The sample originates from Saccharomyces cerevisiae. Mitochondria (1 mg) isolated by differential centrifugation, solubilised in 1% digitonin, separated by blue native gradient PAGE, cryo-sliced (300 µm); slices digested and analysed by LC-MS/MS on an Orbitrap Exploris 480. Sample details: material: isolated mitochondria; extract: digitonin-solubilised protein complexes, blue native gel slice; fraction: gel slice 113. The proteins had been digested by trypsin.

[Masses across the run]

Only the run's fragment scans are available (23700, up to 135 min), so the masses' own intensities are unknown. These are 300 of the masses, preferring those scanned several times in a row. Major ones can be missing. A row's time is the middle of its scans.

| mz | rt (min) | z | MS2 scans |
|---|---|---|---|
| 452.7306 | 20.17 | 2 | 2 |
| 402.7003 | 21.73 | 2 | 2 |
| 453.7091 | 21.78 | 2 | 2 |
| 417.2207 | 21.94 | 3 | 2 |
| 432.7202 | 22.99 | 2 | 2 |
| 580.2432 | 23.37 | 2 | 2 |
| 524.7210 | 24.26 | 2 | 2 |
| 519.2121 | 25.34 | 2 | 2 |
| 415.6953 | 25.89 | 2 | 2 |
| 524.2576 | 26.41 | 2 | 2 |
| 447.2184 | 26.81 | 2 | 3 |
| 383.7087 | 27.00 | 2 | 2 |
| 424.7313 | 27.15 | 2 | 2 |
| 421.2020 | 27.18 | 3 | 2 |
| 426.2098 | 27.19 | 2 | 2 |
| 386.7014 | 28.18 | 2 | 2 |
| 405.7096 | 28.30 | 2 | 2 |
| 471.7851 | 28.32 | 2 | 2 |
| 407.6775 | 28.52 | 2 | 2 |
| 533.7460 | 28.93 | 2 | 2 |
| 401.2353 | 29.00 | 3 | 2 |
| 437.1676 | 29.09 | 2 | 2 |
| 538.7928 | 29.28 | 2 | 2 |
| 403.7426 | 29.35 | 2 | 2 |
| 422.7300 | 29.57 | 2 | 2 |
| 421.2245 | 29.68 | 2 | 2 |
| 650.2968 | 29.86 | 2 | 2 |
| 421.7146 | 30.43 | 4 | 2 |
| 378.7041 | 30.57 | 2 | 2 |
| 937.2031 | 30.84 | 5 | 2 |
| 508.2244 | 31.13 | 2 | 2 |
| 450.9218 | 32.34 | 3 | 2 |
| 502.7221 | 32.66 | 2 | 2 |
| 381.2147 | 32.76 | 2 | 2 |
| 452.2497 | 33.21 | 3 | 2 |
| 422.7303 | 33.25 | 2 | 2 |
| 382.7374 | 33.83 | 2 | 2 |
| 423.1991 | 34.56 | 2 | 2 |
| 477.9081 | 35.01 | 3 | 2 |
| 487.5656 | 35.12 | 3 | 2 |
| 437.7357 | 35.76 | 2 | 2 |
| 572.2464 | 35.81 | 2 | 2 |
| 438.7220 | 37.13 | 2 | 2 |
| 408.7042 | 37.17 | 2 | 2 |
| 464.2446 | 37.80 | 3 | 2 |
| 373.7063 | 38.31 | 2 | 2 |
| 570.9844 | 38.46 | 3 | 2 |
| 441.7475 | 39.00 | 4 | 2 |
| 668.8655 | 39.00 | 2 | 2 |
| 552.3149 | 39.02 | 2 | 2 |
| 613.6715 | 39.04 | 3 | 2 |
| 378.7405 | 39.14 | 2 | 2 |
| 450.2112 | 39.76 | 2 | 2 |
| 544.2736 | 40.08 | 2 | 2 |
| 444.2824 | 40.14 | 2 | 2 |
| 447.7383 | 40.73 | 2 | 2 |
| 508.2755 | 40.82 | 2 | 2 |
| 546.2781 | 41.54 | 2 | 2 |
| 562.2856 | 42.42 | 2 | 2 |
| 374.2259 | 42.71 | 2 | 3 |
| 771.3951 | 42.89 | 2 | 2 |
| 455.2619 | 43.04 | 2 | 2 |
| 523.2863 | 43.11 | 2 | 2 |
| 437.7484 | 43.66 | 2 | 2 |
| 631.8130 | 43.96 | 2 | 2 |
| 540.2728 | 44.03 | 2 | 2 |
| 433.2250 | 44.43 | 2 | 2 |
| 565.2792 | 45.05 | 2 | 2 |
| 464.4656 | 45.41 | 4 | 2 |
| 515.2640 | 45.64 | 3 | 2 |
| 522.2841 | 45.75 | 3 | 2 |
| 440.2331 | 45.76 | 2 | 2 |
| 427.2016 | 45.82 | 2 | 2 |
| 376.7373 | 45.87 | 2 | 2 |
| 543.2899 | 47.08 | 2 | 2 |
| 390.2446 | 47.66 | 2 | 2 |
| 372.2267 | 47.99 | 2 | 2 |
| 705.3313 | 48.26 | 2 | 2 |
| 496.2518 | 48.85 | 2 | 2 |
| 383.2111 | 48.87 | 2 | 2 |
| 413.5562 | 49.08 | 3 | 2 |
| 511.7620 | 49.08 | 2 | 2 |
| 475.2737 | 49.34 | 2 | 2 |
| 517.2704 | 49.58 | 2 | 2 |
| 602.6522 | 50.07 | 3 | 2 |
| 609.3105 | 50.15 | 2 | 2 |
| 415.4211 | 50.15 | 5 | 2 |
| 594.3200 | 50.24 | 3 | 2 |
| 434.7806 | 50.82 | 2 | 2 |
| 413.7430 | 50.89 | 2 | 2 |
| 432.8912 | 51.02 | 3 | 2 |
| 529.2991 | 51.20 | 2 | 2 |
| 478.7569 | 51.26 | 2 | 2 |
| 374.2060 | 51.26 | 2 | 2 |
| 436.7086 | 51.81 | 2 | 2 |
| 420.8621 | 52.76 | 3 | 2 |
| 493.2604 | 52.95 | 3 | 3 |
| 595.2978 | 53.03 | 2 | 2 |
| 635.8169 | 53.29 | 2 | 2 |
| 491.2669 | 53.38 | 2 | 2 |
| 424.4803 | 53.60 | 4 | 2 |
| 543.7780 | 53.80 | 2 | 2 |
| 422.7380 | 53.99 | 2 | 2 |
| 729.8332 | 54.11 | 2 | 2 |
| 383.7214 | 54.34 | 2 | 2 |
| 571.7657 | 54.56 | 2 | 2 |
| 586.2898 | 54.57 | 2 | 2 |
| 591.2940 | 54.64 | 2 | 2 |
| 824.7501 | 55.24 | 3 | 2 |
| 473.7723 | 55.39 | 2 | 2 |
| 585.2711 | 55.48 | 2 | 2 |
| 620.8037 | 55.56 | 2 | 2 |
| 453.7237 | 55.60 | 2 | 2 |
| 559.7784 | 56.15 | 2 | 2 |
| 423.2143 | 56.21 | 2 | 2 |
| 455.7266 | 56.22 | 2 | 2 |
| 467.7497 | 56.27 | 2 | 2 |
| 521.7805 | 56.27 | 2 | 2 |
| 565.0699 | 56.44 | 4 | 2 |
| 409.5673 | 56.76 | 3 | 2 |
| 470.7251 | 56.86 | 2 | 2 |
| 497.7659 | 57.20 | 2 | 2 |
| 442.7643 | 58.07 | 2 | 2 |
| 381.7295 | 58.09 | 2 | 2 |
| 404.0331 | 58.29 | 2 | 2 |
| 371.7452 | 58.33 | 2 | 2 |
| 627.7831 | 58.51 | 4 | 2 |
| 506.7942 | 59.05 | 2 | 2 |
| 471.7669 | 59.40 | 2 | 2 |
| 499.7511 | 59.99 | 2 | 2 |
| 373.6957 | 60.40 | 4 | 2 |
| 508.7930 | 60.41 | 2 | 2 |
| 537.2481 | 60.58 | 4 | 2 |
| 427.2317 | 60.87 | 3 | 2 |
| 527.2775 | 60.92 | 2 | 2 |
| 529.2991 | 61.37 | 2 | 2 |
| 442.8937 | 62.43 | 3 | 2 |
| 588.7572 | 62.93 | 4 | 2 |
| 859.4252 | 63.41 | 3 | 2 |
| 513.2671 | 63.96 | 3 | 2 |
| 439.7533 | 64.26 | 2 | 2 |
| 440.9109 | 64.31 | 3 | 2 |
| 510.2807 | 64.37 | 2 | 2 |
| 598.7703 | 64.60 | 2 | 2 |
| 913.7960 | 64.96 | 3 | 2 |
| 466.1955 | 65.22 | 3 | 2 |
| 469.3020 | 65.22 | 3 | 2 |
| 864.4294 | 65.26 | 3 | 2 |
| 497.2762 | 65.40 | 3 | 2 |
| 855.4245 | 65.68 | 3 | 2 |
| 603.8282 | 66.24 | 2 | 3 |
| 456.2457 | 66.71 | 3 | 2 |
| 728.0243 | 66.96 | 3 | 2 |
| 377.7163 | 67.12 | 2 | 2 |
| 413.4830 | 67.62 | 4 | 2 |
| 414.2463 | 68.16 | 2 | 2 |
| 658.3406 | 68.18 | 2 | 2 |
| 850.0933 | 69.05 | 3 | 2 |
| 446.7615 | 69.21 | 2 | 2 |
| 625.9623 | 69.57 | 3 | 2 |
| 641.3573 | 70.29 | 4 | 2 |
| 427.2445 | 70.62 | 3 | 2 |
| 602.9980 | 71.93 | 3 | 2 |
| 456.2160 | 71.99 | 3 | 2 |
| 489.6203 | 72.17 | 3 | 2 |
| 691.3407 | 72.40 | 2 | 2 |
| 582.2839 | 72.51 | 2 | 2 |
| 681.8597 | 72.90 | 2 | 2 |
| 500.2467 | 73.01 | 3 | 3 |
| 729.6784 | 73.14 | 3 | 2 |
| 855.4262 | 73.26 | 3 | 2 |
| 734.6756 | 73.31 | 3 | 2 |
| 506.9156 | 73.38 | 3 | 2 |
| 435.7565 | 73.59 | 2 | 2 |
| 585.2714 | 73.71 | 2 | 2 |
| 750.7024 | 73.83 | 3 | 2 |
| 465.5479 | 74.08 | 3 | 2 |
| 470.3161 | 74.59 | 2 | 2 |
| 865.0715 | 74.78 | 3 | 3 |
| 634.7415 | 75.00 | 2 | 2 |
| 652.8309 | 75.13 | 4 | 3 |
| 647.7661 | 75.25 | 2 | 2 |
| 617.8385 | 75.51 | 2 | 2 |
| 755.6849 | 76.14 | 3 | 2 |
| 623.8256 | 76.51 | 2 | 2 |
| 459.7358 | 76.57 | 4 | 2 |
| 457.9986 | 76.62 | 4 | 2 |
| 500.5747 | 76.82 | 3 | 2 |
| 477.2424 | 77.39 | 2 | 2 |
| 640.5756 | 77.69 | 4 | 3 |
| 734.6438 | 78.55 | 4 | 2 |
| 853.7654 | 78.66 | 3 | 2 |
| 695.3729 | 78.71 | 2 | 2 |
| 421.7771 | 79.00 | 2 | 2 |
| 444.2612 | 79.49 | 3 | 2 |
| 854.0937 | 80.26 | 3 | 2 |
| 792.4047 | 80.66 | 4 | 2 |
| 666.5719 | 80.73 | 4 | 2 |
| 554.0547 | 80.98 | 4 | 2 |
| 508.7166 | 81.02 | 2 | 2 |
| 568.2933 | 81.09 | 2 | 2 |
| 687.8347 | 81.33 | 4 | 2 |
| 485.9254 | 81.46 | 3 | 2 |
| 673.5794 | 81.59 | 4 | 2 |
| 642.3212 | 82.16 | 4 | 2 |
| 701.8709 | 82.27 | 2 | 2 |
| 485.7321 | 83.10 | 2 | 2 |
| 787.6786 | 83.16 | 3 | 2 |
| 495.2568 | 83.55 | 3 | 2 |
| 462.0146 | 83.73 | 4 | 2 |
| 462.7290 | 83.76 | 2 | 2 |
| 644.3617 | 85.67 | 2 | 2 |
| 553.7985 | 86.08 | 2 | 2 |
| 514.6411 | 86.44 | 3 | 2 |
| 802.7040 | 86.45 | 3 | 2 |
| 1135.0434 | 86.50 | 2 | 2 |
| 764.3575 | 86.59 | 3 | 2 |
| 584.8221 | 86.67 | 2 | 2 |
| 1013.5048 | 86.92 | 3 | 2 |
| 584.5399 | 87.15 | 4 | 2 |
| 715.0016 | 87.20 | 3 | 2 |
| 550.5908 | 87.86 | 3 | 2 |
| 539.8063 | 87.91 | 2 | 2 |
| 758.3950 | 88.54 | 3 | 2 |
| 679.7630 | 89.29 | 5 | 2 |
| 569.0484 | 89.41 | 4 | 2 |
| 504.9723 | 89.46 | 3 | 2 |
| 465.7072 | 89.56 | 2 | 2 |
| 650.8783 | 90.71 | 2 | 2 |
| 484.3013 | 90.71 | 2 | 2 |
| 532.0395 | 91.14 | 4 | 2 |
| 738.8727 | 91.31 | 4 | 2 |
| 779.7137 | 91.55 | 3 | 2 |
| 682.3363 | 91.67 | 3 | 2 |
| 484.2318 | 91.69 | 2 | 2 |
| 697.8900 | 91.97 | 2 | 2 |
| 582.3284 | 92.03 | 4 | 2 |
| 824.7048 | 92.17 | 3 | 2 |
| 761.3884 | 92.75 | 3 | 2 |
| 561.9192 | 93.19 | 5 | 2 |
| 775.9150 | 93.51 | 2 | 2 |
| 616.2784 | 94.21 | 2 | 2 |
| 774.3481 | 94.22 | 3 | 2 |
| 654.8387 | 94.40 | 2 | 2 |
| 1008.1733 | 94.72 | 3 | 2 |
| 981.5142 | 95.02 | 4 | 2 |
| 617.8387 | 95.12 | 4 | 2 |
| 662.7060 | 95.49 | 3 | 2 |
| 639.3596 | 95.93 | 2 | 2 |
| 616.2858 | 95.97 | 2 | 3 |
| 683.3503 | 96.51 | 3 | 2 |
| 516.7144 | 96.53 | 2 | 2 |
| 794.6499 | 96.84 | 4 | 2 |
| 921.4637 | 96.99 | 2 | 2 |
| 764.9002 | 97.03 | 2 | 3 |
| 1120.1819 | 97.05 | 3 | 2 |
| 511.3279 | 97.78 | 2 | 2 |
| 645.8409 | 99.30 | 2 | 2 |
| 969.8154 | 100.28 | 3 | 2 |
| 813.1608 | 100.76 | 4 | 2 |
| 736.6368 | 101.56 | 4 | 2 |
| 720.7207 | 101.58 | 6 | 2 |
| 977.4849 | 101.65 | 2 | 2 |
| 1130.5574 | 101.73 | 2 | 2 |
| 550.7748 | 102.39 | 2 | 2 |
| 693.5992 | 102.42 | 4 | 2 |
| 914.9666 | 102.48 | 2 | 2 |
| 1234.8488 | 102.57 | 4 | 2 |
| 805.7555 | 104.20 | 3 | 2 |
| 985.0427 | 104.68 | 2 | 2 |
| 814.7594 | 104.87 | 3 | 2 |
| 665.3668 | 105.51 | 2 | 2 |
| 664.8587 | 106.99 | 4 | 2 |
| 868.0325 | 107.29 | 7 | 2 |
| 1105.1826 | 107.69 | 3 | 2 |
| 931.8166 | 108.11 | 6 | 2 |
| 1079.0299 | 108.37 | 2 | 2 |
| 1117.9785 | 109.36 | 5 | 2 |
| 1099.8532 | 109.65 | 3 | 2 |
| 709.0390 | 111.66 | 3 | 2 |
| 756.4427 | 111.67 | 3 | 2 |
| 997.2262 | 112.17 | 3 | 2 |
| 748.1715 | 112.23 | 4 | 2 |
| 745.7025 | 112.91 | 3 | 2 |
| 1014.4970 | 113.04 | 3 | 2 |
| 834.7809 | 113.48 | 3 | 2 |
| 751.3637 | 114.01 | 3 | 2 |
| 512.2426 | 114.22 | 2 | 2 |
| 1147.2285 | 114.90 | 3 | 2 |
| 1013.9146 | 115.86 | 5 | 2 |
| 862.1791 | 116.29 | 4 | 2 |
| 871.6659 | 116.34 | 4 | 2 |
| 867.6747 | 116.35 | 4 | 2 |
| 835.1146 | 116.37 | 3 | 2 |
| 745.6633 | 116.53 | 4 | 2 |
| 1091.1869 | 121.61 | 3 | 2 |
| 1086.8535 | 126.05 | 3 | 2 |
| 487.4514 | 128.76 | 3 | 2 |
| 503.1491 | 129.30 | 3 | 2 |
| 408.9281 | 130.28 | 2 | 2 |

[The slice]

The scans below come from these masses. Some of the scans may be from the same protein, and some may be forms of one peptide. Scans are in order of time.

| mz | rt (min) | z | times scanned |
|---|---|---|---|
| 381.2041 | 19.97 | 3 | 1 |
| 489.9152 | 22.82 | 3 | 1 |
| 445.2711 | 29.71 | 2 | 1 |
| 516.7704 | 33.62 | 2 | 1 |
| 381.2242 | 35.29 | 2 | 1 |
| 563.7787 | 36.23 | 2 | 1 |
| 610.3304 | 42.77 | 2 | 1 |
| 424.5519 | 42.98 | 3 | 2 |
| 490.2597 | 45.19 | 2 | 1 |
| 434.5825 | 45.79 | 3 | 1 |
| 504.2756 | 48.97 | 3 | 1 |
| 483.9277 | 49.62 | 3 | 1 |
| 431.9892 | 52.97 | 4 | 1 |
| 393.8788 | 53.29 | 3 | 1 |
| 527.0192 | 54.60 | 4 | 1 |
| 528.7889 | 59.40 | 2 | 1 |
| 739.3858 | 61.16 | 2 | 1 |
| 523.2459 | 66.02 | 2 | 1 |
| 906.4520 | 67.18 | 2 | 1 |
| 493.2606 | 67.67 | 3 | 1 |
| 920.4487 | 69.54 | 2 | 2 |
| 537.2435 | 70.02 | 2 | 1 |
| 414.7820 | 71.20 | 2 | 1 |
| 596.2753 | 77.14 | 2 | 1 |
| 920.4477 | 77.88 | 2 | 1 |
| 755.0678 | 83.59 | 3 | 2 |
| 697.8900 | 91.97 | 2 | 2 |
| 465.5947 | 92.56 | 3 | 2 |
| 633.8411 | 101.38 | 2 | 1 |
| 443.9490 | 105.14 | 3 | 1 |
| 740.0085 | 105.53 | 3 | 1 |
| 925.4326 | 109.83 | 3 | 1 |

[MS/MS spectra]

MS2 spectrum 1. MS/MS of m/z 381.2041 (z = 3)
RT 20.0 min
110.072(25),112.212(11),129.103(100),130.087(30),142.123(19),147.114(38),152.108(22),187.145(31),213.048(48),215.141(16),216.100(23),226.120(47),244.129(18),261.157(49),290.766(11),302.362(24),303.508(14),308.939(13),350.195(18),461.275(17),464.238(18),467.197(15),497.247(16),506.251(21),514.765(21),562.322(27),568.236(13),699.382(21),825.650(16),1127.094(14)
Peaks accounted for:
y1 +K: 147.114
y2 +N: 261.157
y4 +SI: 461.275
y5 +T: 562.322
y6 +H: 699.382
y6 2+: 350.195
y8 2+ +NN: 464.238
y9 2+ +T: 514.765
b2 +LT: 215.141
y1-H2O: 129.103
y1-NH3: 130.087
y2-NH3: 244.129
y9-NH3 2+: 506.251
a2: 187.145
int. TN: 216.100
Imm-H: 110.072
Call: LTNNHTSINK - 99%

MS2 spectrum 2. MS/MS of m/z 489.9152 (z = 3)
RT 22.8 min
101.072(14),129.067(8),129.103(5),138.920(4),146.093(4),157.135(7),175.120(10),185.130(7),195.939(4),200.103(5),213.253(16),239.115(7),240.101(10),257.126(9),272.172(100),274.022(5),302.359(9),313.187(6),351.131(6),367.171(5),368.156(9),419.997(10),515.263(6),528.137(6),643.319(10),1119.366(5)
Peaks accounted for:
y1 +R: 175.120
y2 +P: 272.172
y4 +QD: 515.263
y5 +Q: 643.319
b2 +LA: 185.130
b3 +Q: 313.187
a2: 157.135
int. AQ: 200.103
int. QQ: 257.126
Imm-Q: 101.072
Call: LAQQQQQQQDPR - 99%

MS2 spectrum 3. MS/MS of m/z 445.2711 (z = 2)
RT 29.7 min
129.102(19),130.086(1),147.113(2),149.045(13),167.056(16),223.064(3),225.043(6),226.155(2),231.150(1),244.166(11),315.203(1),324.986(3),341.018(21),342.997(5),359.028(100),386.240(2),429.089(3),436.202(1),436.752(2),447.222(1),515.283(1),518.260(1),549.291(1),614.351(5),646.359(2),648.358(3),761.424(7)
Peaks accounted for:
y1 +K: 147.113
y4 +SSD: 436.202
y5 +L: 549.291
y6 +V: 648.358
y1-H2O: 129.102
y1-NH3: 130.086
parent-NH3 2+: 436.752
Call: KLVLSSDK - 90%
Probable second peptide in the scan: KFVEAAPK [z=2] - y2 244.166, y3 315.203, y4 386.240, y5 515.283, y6 614.351, b6 646.359, y7 761.424

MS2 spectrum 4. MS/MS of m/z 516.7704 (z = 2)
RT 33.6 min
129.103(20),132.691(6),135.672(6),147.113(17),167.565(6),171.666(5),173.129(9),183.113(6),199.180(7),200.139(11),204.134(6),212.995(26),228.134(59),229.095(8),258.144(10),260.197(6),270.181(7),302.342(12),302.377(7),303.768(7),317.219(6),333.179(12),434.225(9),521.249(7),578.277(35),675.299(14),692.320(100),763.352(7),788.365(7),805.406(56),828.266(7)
Peaks accounted for:
y1 +K: 147.113
y3 +GE: 333.179
y4 +T: 434.225
y5 +S: 521.249
y6 +G: 578.277
y7 +N: 692.320
y8 +I: 805.406
b3 +GGI: 228.134
y1-H2O: 129.103
y2-H2O: 258.144
y7-NH3: 675.299
a3: 200.139
Call: GGIINGSTGEK - 99%

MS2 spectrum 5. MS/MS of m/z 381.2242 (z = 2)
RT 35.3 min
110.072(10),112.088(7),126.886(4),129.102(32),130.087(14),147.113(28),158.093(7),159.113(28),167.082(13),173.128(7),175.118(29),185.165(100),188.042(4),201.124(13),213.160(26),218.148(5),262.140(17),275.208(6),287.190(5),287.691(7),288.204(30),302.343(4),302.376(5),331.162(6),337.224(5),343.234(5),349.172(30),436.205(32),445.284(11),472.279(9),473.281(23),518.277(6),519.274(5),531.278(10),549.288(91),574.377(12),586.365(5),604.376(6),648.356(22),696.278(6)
Against scan 3, the neutral mass is about 128.09 Da lighter. Shared peaks include that scan's y1, y4, y5 and y6.
Peaks accounted for:
y1 +K: 147.113
y2 +D: 262.140
y3 +S: 349.172
y4 +S: 436.205
y5 +L: 549.288
y6 +V: 648.356
b2 +LV: 213.160
y1-H2O: 129.102
y1-NH3: 130.087
y3-H2O: 331.162
y5-H2O: 531.278
a2: 185.165
int. LS-CO: 173.128
int. LS: 201.124
Call: LVLSSDK - 99%

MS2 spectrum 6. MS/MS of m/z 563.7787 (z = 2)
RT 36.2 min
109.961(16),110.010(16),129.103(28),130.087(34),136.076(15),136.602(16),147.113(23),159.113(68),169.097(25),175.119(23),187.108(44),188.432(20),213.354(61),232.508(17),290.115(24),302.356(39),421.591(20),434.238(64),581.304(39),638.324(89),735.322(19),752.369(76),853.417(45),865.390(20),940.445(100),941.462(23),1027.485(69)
Peaks accounted for:
y1 +R: 175.119
y4 +SAT: 434.238
y5 +F: 581.304
y6 +G: 638.324
y7 +N: 752.369
y8 +T: 853.417
y9 +S: 940.445
y10 +S: 1027.485
b2 +VS: 187.108
b2-H2O: 169.097
a2: 159.113
Call: VSSTNGFSATR - 99%

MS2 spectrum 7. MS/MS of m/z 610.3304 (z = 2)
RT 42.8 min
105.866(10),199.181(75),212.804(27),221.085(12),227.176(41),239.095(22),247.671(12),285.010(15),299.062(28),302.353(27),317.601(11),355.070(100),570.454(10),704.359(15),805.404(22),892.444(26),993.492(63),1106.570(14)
Peaks accounted for:
y6: 704.359
y7 +T: 805.404
y8 +S: 892.444
y9 +T: 993.492
y10 +L: 1106.570
b2 +IL: 227.176
a2: 199.181
Call: ILTSTSNIQDK - 99%

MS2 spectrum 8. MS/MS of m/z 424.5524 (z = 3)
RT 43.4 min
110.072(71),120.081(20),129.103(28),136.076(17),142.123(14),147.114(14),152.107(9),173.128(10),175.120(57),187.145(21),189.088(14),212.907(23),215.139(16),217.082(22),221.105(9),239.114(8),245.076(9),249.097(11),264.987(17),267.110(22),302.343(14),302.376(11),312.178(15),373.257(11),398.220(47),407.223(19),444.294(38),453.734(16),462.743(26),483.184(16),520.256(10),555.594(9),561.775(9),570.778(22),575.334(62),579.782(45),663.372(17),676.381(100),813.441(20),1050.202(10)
Peaks accounted for:
y1 +R: 175.120
y3 +VV: 373.257
y4 +A: 444.294
y5 +M: 575.334
y6 +T: 676.381
y7 +H: 813.441
y7 2+: 407.223
y10 2+ +TDE: 579.782
b2 +IT: 215.139
y7-H2O 2+: 398.220
y8-H2O 2+: 462.743
y9-H2O 2+: 520.256
y10-H2O 2+: 570.778
a2: 187.145
int. TD-CO: 189.088
int. TD: 217.082
int. HT-H2O: 221.105
int. HT: 239.114
int. DE: 245.076
int. EH-H2O: 249.097
int. EH: 267.110
int. TDEH: 483.184
Imm-H: 110.072
Call: ITDEHTMAVVR - 99%

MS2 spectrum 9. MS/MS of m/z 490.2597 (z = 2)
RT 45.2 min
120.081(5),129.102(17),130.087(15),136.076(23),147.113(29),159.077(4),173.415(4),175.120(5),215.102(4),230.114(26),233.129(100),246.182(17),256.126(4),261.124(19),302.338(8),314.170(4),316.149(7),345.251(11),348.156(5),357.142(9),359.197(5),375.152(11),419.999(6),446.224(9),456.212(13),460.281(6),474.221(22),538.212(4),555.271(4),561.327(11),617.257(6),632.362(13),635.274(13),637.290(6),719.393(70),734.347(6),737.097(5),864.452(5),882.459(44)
Peaks accounted for:
y1 +K: 147.113
y2 +V: 246.182
y3 +V: 345.251
y4 +D: 460.281
y5 +T: 561.327
y6 +A: 632.362
y7 +S: 719.393
y8 +Y: 882.459
b2 +PY: 261.124
b3 +S: 348.156
b6 +ATD: 635.274
y1-H2O: 129.102
y1-NH3: 130.087
y8-H2O: 864.452
b6-H2O: 617.257
a2: 233.129
int. SA: 159.077
int. DV: 215.102
int. DVV: 314.170
int. TDV: 316.149
int. SATD: 375.152
Imm-Y: 136.076
Call: PYSATDVVK - 99%

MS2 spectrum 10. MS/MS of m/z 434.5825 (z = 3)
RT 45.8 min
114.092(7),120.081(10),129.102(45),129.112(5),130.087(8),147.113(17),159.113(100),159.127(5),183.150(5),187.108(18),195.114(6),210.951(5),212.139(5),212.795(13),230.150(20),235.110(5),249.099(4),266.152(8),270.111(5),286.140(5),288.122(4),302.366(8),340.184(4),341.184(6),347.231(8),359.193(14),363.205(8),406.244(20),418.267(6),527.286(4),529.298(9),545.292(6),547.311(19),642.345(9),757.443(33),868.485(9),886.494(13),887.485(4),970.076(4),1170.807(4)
Peaks accounted for:
y1 +K: 147.113
y3 +SI: 347.231
y4 +A: 418.267
y5 +E: 547.311
y7 +PI: 757.443
y8 +E: 886.494
b2 +SV: 187.108
b5 +TKE: 545.292
b6 +P: 642.345
y1-H2O: 129.102
y1-NH3: 130.087
y5-H2O: 529.298
y8-H2O: 868.485
b5-H2O: 527.286
a2: 159.113
int. TK-H2O: 212.139
int. TK: 230.150
int. EPI: 340.184
int. TKE-H2O: 341.184
int. TKE: 359.193
Call: SVTKEPIEASIK - 99%

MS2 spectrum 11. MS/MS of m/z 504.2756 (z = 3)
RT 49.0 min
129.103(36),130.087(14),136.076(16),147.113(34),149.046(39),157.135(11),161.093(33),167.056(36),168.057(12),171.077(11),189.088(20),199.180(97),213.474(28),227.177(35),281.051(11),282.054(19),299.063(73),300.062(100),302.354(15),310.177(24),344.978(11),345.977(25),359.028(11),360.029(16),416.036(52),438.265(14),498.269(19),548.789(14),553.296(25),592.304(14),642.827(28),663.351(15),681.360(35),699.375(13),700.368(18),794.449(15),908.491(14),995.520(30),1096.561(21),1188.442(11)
Relative to scan 7, the neutral mass is about 291.16 Da heavier. Recurring here: scan 7's b2. Shifted by that mass: that scan's y6 to 995.520 (y8 here), y7 to 1096.561 (y9 here).
Peaks accounted for:
y1 +K: 147.113
y2 +Y: 310.177
y3 +K: 438.265
y4 +D: 553.296
y5 +Q: 681.360
y6 +I: 794.449
y7 +N: 908.491
y8 +S: 995.520
y8 2+: 498.269
y9 +T: 1096.561
y9 2+: 548.789
y10 2+ +S: 592.304
y11 2+ +T: 642.827
y12 2+ +L: 699.375
b2 +IL: 227.177
y1-H2O: 129.103
y1-NH3: 130.087
y5-H2O: 663.351
a2: 199.180
int. TS-CO: 161.093
int. TS-H2O: 171.077
int. TS: 189.088
Imm-Y: 136.076
Call: ILTSTSNIQDKYK - 99%

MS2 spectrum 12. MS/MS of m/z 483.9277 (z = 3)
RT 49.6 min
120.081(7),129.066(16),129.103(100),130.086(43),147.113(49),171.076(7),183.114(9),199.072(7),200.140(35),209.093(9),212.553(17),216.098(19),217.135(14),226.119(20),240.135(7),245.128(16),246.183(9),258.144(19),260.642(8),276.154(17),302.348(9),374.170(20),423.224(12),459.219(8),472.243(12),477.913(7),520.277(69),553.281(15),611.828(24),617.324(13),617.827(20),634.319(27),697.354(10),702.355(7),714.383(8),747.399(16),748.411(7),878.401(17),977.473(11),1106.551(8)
Peaks accounted for:
y1 +K: 147.113
y2 +V: 246.183
y11 2+: 611.828
y1-H2O: 129.103
y1-NH3: 130.086
y7-NH3: 702.355
b5-NH3 2+: 276.154
a2: 200.140
Call: NISRPYSATDVVK - 75%

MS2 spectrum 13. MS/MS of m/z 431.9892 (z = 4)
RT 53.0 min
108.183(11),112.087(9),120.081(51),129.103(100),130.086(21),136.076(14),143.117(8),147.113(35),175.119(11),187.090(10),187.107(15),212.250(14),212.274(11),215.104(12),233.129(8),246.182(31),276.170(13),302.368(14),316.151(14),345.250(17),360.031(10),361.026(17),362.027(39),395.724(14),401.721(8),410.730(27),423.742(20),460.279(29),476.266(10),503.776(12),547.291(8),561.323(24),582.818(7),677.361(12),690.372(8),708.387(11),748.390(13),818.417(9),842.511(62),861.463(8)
Compared with scan 9, this peptide measures about 745.42 Da heavier. The peaks in common include that scan's y1, y2, y3, y4 and y5.
Peaks accounted for:
y1 +K: 147.113
y2 +V: 246.182
y3 +V: 345.250
y4 +D: 460.279
y5 +T: 561.323
b2 +FK: 276.170
b8 2+: 503.776
b9 2+ +S: 547.291
b10 2+ +A: 582.818
y1-H2O: 129.103
y1-NH3: 130.086
int. TDV: 316.151
Imm-R-NH3: 112.087
Imm-F: 120.081
Imm-Y: 136.076
Call: FKNISRPYSATDVVK - 99%

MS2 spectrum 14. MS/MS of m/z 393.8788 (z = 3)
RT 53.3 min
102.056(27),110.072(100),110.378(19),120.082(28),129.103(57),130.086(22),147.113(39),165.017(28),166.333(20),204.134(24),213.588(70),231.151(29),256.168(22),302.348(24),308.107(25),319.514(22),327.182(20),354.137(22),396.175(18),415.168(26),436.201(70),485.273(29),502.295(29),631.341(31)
Peaks accounted for:
y1 +K: 147.113
y4 +QNL: 502.295
y5 +E: 631.341
b3 +KC(cam)F: 436.201
y1-H2O: 129.103
y1-NH3: 130.086
y4-NH3: 485.273
Imm-E: 102.056
Imm-F: 120.082
Call: KC(cam)FLEQNLK - 90%

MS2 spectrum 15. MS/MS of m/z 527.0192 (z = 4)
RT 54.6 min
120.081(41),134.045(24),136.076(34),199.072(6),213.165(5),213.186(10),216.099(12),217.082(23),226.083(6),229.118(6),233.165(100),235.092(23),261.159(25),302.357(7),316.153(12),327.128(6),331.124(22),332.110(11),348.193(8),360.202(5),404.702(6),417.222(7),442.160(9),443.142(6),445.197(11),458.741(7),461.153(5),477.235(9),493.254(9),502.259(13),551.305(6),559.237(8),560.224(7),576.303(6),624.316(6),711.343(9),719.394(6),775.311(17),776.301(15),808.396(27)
Peaks accounted for:
y5: 624.316
y6 +S: 711.343
y7 +P: 808.396
y7 2+: 404.702
b5: 551.305
b7 +PA: 719.394
b7 2+: 360.202
b8 2+ +N: 417.222
b9-H2O 2+: 458.741
b10-H2O 2+: 502.259
Imm-Y: 136.076
Call: HRGSLPANTSIYPSSYQAR - 90%

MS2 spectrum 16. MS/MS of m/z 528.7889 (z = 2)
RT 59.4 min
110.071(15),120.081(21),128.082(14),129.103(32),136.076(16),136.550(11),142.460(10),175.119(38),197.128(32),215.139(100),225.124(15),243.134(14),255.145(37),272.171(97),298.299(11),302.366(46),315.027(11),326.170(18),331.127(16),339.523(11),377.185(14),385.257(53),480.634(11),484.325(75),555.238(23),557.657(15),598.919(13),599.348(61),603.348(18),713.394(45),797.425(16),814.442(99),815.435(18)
Peaks accounted for:
y1 +R: 175.119
y2 +P: 272.171
y3 +I: 385.257
y4 +V: 484.325
y5 +D: 599.348
y6 +N: 713.394
y7 +T: 814.442
b2 +EL: 243.134
y2-NH3: 255.145
b2-H2O: 225.124
b3-H2O: 326.170
b5-H2O: 555.238
a2: 215.139
int. TND: 331.127
Call: ELTNDVIPR - 99%

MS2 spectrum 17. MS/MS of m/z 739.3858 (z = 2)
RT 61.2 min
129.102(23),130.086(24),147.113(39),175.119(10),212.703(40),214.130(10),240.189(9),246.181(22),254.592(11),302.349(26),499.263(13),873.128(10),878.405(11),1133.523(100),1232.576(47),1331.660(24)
Peaks accounted for:
y1 +K: 147.113
y2 +V: 246.181
b4: 499.263
b10: 1133.523
b12 +VV: 1331.660
y1-H2O: 129.102
y1-NH3: 130.086
Call: (fo)-NISRPYSATDVVK - 30% / NIS(fo)RPYSATDVVK - 5%
The doubt is over which residue is modified.

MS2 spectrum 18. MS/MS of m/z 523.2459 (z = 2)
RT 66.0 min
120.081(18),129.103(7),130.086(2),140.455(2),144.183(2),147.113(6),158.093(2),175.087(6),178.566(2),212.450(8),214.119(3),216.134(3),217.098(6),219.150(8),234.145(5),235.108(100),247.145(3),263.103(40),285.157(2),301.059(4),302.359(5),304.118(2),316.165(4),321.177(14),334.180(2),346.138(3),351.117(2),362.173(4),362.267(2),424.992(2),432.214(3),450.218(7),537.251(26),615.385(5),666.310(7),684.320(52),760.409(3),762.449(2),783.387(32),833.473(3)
Peaks accounted for:
y1 +K: 147.113
y2 +S: 234.145
y3 +S: 321.177
y4 +E: 450.218
y5 +S: 537.251
y6 +F: 684.320
y7 +V: 783.387
b2 +DF: 263.103
b3 +V: 362.173
y1-H2O: 129.103
y1-NH3: 130.086
y2-H2O: 216.134
y4-NH3 2+: 217.098
y6-H2O: 666.310
a2: 235.108
a3: 334.180
int. FV-CO: 219.150
int. FV: 247.145
Imm-F: 120.081
Call: DFVFSESSK - 99%

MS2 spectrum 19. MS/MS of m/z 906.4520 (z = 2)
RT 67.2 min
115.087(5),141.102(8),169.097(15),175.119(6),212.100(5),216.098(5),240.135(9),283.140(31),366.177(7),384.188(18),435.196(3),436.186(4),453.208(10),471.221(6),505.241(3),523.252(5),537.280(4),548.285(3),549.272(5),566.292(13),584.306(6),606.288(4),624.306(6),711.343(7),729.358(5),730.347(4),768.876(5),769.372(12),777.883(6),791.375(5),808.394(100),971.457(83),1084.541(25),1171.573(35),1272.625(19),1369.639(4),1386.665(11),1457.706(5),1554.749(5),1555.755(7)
Against scan 15, this peptide measures about 293.16 Da lighter. Shared peaks include scan 15's y5, y6 and y7.
Peaks accounted for:
y1 +R: 175.119
y4 +YQA: 537.280
y5 +S: 624.306
y6 +S: 711.343
y7 +P: 808.394
y8 +Y: 971.457
y9 +I: 1084.541
y10 +S: 1171.573
y11 +T: 1272.625
y12 +N: 1386.665
y13 +A: 1457.706
y13 2+: 729.358
y14 +P: 1554.749
y14 2+: 777.883
y7-NH3: 791.375
y12-NH3: 1369.639
y14-H2O 2+: 768.876
y14-NH3 2+: 769.372
b3-H2O: 240.135
b6-NH3: 523.252
int. PA-CO: 141.102
int. PA: 169.097
int. NT: 216.098
int. PAN: 283.140
int. PANT: 384.188
int. PANTS: 471.221
int. PANTSI: 584.306
y14 isotope: 1555.755
Call: GSLPANTSIYPSSYQAR - 99%

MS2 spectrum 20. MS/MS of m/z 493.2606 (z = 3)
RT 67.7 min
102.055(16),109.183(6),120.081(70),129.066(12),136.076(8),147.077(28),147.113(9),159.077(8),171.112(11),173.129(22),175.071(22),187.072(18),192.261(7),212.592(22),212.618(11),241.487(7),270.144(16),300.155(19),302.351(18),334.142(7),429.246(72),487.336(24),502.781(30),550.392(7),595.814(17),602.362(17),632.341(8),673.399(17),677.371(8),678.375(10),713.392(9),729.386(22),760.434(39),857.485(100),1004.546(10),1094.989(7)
Peaks accounted for:
y1 +K: 147.113
y4 +ALR: 487.336
y5 +D: 602.362
y6 +A: 673.399
y7 +S: 760.434
y8 +P: 857.485
y8 2+: 429.246
y9 +F: 1004.546
y9 2+: 502.781
y11 2+ +GE: 595.814
b2 +SS: 175.071
b3-H2O: 270.144
a2: 147.077
int. SA: 159.077
int. IG: 171.112
int. GE: 187.072
int. IGE: 300.155
int. GEF: 334.142
Imm-E: 102.055
Imm-F: 120.081
Call: SSIGEFPSADALRK - 99%

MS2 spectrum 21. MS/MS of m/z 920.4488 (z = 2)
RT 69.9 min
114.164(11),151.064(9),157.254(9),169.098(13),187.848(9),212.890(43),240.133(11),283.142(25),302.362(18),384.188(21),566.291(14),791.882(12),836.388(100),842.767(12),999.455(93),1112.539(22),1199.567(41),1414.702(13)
Peaks accounted for:
y7: 836.388
y8 +Y: 999.455
y9 +I: 1112.539
y10 +S: 1199.567
y14 2+: 791.882
b3-H2O: 240.133
int. PA: 169.098
int. PAN: 283.142
int. PANT: 384.188
Call: GSLPANTSIYPS(fo)SYQAR - 20% / GSLPANTSIYPSS(fo)YQAR - 20%
The doubt is over which residue is modified.

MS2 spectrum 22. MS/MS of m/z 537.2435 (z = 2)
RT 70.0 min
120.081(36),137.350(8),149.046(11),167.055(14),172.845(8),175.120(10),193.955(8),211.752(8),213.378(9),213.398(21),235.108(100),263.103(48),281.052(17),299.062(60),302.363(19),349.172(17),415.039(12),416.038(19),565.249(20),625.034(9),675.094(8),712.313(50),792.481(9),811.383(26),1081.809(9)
Peaks accounted for:
y3 +S(fo)SK: 349.172
y5 +SE: 565.249
y6 +F: 712.313
y7 +V: 811.383
b2 +DF: 263.103
a2: 235.108
Imm-F: 120.081
Call: DFVFSES(fo)SK - 45% / DFVFSESS(fo)K - 45%
The doubt is over which residue is modified.

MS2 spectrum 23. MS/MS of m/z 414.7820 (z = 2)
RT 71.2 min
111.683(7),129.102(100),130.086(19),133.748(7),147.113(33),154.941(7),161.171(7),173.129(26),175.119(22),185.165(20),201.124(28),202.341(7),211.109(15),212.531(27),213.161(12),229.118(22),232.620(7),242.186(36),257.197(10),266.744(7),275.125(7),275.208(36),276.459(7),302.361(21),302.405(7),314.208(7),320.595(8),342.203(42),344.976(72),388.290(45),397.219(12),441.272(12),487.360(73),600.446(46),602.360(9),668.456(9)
Peaks accounted for:
y1 +K: 147.113
y3 +KI: 388.290
y4 +V: 487.360
y5 +I: 600.446
b2 +DL: 229.118
b3 +I: 342.203
b4 +V: 441.272
y1-H2O: 129.102
y1-NH3: 130.086
y2-H2O: 242.186
b2-H2O: 211.109
a2: 201.124
a3: 314.208
int. IV-CO: 185.165
int. IV: 213.161
Call: DLIVKIK - 80% / DLIVIKK - 10%
Two adjacent residues could be the other way round.

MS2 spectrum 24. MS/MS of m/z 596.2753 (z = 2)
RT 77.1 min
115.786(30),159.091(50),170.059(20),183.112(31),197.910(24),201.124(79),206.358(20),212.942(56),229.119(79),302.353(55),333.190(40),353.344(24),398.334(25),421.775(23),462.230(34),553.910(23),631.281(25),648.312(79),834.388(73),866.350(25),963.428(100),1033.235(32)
Peaks accounted for:
y3 +SAR: 333.190
y4 +E: 462.230
y5 +W: 648.312
y6 +W: 834.388
y7 +E: 963.428
b2 +VE: 229.119
y5-NH3: 631.281
a2: 201.124
Imm-W: 159.091
Call: VEEWWESAR - 99%

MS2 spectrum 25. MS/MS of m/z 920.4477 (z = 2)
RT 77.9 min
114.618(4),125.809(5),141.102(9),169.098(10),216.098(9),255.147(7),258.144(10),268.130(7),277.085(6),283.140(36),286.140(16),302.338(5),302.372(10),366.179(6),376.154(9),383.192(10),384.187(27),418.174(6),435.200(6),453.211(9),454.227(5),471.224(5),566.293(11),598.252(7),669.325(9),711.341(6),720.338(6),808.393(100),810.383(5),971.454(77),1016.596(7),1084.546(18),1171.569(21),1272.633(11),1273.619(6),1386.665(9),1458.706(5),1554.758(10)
Against scan 19, the neutral mass is about 27.99 Da heavier. Shared peaks include scan 19's y6, y7, y8, y9, y10, y11, y12 and y14.
Peaks accounted for:
y6: 711.341
y7 +P: 808.393
y8 +Y: 971.454
y9 +I: 1084.546
y10 +S: 1171.569
y11 +T: 1272.633
y12 +N: 1386.665
y14 +PA: 1554.758
b3 +(fo)-GSL: 286.140
b4 +P: 383.192
b5 +A: 454.227
b7 +NT: 669.325
y13-H2O 2+: 720.338
b3-H2O: 268.130
a3: 258.144
int. PA-CO: 141.102
int. PA: 169.098
int. NT: 216.098
int. PAN: 283.140
int. PANT: 384.187
Call: (fo)-GSLPANTSIYPSSYQAR - 80% / GS(fo)LPANTSIYPSSYQAR - 5%
The doubt is over which residue is modified.

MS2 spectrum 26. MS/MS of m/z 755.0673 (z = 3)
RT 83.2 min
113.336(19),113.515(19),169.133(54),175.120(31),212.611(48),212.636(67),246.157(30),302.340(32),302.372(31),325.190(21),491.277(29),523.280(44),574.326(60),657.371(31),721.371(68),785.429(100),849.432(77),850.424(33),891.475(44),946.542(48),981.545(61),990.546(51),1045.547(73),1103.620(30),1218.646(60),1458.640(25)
Peaks accounted for:
y1 +R: 175.120
y2 +A: 246.157
y5 +SQL: 574.326
y7 +QM(ox): 849.432
y9 +PV: 1045.547
y9 2+: 523.280
b7: 721.371
b9 +LG: 891.475
b10 +V: 990.546
b11 +I: 1103.620
b12 +D: 1218.646
y6-CH4SO: 657.371
y7-CH4SO: 785.429
y9-CH4SO 2+: 491.277
int. PVQ: 325.190
Call: NGTPLHTLGVIDPVQM(ox)SQLAR - 90%

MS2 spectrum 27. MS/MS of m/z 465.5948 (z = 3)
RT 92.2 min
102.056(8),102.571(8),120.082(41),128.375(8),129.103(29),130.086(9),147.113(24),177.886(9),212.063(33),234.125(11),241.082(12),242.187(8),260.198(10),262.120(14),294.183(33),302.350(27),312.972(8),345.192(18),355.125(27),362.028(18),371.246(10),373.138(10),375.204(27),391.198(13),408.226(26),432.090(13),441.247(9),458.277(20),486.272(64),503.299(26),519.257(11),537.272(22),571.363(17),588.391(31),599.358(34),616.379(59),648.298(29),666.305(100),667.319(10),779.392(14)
Peaks accounted for:
y1 +K: 147.113
y2 +F: 294.183
y3 +N: 408.226
y4 +E: 537.272
y5 +E: 666.305
y6 +L: 779.392
b2 +KL: 242.187
b4 +FN: 503.299
b5 +L: 616.379
y1-H2O: 129.103
y1-NH3: 130.086
y3-NH3: 391.198
y4-H2O: 519.257
y5-H2O: 648.298
b3-H2O: 371.246
b4-NH3: 486.272
b5-NH3: 599.358
a5: 588.391
int. FN-CO: 234.125
int. FN: 262.120
int. EEN-H2O: 355.125
int. EEN: 373.138
int. LFN: 375.204
Imm-E: 102.056
Imm-F: 120.082
Call: KLFNLLEENFK - 99%

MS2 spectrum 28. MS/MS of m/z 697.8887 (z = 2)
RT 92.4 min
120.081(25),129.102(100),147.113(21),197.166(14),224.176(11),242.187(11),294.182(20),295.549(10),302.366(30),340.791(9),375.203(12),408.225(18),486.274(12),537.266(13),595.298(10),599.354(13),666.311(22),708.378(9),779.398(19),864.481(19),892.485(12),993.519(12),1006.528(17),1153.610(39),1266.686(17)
Same neutral mass as scan 27, at another charge and at about the same time. Recurring here: scan 27's b2, y1, y2, y3, y4, y5 and y6.
Peaks accounted for:
y1 +K: 147.113
y2 +F: 294.182
y3 +N: 408.225
y4 +E: 537.266
y5 +E: 666.311
y6 +L: 779.398
y7 +L: 892.485
y8 +N: 1006.528
y9 +F: 1153.610
y10 +L: 1266.686
b2 +KL: 242.187
y1-H2O: 129.102
b2-H2O: 224.176
b4-NH3: 486.274
b5-NH3: 599.354
int. LFN: 375.203
Imm-F: 120.081
Call: KLFNLLEENFK - 99%

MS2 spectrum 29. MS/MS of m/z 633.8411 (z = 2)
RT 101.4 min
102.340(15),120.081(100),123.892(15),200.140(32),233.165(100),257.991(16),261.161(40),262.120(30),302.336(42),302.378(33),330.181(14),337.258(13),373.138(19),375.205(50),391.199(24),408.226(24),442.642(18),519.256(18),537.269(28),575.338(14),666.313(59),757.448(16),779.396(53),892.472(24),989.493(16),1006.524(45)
Relative to scan 27, the neutral mass is about 128.09 Da lighter. Shared peaks include that scan's y3, y4, y5 and y6. Shifted by that mass: that scan's b4 to 375.205 (b3 here).
Peaks accounted for:
y3 +NFK: 408.226
y4 +E: 537.269
y5 +E: 666.313
y6 +L: 779.396
y7 +L: 892.472
y8 +N: 1006.524
b2 +LF: 261.161
b3 +N: 375.205
y3-NH3: 391.199
y4-H2O: 519.256
y8-NH3: 989.493
a2: 233.165
int. FN: 262.120
int. EEN: 373.138
Imm-F: 120.081
Call: LFNLLEENFK - 99%

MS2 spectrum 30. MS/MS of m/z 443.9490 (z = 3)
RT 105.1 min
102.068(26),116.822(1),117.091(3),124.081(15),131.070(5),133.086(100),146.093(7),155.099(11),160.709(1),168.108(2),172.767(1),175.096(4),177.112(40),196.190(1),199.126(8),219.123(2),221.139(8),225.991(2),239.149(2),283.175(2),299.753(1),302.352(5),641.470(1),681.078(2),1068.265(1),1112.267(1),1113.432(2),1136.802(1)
Peaks accounted for: no assignments
Call: no confident match

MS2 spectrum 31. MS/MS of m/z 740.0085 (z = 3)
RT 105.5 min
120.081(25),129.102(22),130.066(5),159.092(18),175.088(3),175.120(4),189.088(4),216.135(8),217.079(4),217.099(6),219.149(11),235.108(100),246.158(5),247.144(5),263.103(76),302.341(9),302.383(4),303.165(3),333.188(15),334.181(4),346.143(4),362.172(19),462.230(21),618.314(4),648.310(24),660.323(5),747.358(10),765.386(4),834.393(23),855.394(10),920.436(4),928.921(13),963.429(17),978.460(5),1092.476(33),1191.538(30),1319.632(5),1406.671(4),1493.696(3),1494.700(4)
Relative to scan 24, this peptide measures about 1026.47 Da heavier. The peaks in common include scan 24's y3, y4, y5, y6 and y7.
Peaks accounted for:
y1 +R: 175.120
y2 +A: 246.158
y3 +S: 333.188
y4 +E: 462.230
y5 +W: 648.310
y6 +W: 834.393
y7 +E: 963.429
y8 +E: 1092.476
y9 +V: 1191.538
y10 +K: 1319.632
y10 2+: 660.323
y11 +S: 1406.671
y12 +S: 1493.696
y12 2+: 747.358
y14 2+ +SE: 855.394
y15 2+ +F: 928.921
y16 2+ +V: 978.460
b2 +DF: 263.103
b3 +V: 362.172
a2: 235.108
a3: 334.181
int. SK: 216.135
int. FV-CO: 219.149
int. FV: 247.144
int. SSK: 303.165
Imm-F: 120.081
Imm-W: 159.092
y12 isotope: 1494.700
Call: DFVFSESSKVEEWWESAR - 99%

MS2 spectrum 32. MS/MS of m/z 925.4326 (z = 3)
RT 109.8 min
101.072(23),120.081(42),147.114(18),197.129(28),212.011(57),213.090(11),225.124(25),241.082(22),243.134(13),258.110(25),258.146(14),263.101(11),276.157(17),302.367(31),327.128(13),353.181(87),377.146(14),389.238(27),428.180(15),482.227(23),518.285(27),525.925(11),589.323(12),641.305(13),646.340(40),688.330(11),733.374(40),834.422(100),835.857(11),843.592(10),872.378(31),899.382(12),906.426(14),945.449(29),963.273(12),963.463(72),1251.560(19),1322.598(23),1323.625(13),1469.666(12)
Peaks accounted for:
y1 +K: 147.114
y2 +E: 276.157
y3 +L: 389.238
y4 +E: 518.285
y5 +A: 589.323
y6 +G: 646.340
y7 +S: 733.374
y8 +T: 834.422
y9 +E: 963.463
b2 +(pyro)-QL: 225.124
b3 +Q: 353.181
b4 +E: 482.227
b7 +ENF: 872.378
b10 +LHE: 1251.560
b11 +A: 1322.598
b12 +F: 1469.666
b15 2+ +DNL: 906.426
y2-H2O: 258.146
y9-H2O: 945.449
y23-NH3 2+: 1323.625
a2: 197.129
int. LE: 243.134
int. QE: 258.110
int. FD: 263.101
int. FDN: 377.146
Imm-Q: 101.072
Imm-F: 120.081
Call: (pyro)-QLQEENFLHEAFDNLETSGAELEK - 99%

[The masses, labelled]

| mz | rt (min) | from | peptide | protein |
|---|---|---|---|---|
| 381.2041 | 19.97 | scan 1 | LTNNHTSINK | SLM1 |
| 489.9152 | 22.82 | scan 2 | LAQQQQQQQDPR | SLM1 |
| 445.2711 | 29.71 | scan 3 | KLVLSSDK | ICL2 |
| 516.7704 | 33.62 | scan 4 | GGIINGSTGEK | ARG5,6 |
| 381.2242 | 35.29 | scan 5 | LVLSSDK | ICL2 |
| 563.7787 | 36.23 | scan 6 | VSSTNGFSATR | ARG5,6 |
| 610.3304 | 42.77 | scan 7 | ILTSTSNIQDK | SLM1 |
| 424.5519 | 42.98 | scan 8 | ITDEHTMAVVR | ARG5,6 |
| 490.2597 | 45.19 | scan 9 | PYSATDVVK | ICL2 |
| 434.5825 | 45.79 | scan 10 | SVTKEPIEASIK | ARG5,6 |
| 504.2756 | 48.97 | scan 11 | ILTSTSNIQDKYK | SLM1 |
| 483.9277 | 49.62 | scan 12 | NISRPYSATDVVK (uncertain) | ICL2, if the peptide is right |
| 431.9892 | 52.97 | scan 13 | FKNISRPYSATDVVK | ICL2 |
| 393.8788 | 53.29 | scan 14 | KC(cam)FLEQNLK | ARG5,6 |
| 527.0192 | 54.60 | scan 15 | HRGSLPANTSIYPSSYQAR | ICL2 |
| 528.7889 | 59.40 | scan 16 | ELTNDVIPR | SLM1 |
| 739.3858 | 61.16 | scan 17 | (fo)-NISRPYSATDVVK (only a guess) | ICL2, if the peptide is right |
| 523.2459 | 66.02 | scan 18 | DFVFSESSK | ICL2 |
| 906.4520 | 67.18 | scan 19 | GSLPANTSIYPSSYQAR | ICL2 |
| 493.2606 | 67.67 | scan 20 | SSIGEFPSADALRK | ARG5,6 |
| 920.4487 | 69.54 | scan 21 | GSLPANTSIYPS(fo)SYQAR (only a guess) | ICL2, if the peptide is right |
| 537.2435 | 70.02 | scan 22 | DFVFSES(fo)SK (site uncertain) | ICL2 |
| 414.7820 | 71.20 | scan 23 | DLIVKIK (uncertain) | SLM1 (or a close relative), if the peptide is right |
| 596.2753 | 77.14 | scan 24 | VEEWWESAR | ICL2 |
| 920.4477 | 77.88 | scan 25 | (fo)-GSLPANTSIYPSSYQAR (site uncertain) | ICL2 |
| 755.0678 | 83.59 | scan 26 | NGTPLHTLGVIDPVQM(ox)SQLAR | ICL2 |
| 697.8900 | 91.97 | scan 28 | KLFNLLEENFK | ICL2 |
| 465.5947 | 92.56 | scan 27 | KLFNLLEENFK | ICL2 |
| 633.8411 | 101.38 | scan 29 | LFNLLEENFK | ICL2 |
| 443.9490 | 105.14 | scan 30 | unknown | - |
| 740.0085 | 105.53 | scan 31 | DFVFSESSKVEEWWESAR | ICL2 |
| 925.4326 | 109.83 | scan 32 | (pyro)-QLQEENFLHEAFDNLETSGAELEK | SLM1 |

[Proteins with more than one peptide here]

- Scans 1, 2, 7, 11, 16 and 32: 6 peptides of Phosphatidylinositol 4,5-bisphosphate-binding protein SLM1 (SLM1, P40485). These scans cover residues 164-175, 288-296, 366-389, 578-590 and 606-615 of its 686 residues. Scan 23 may belong here too.
- Scans 3, 5, 9, 13, 15, 18, 19, 22, 24, 25, 26, 27, 28, 29 and 31: 12 peptides of Mitochondrial 2-methylisocitrate lyase ICL2 (ICL2, Q12031). These scans cover residues 20-27 and 41-124 of its 575 residues. Scans 12, 17 and 21 may belong here too.
- Scans 4, 6, 8, 10, 14 and 20: 6 peptides of Protein ARG5,6, mitochondrial (ARG5,6, Q01217). These scans cover residues 58-68, 159-178, 216-227, 273-283 and 358-371 of its 863 residues.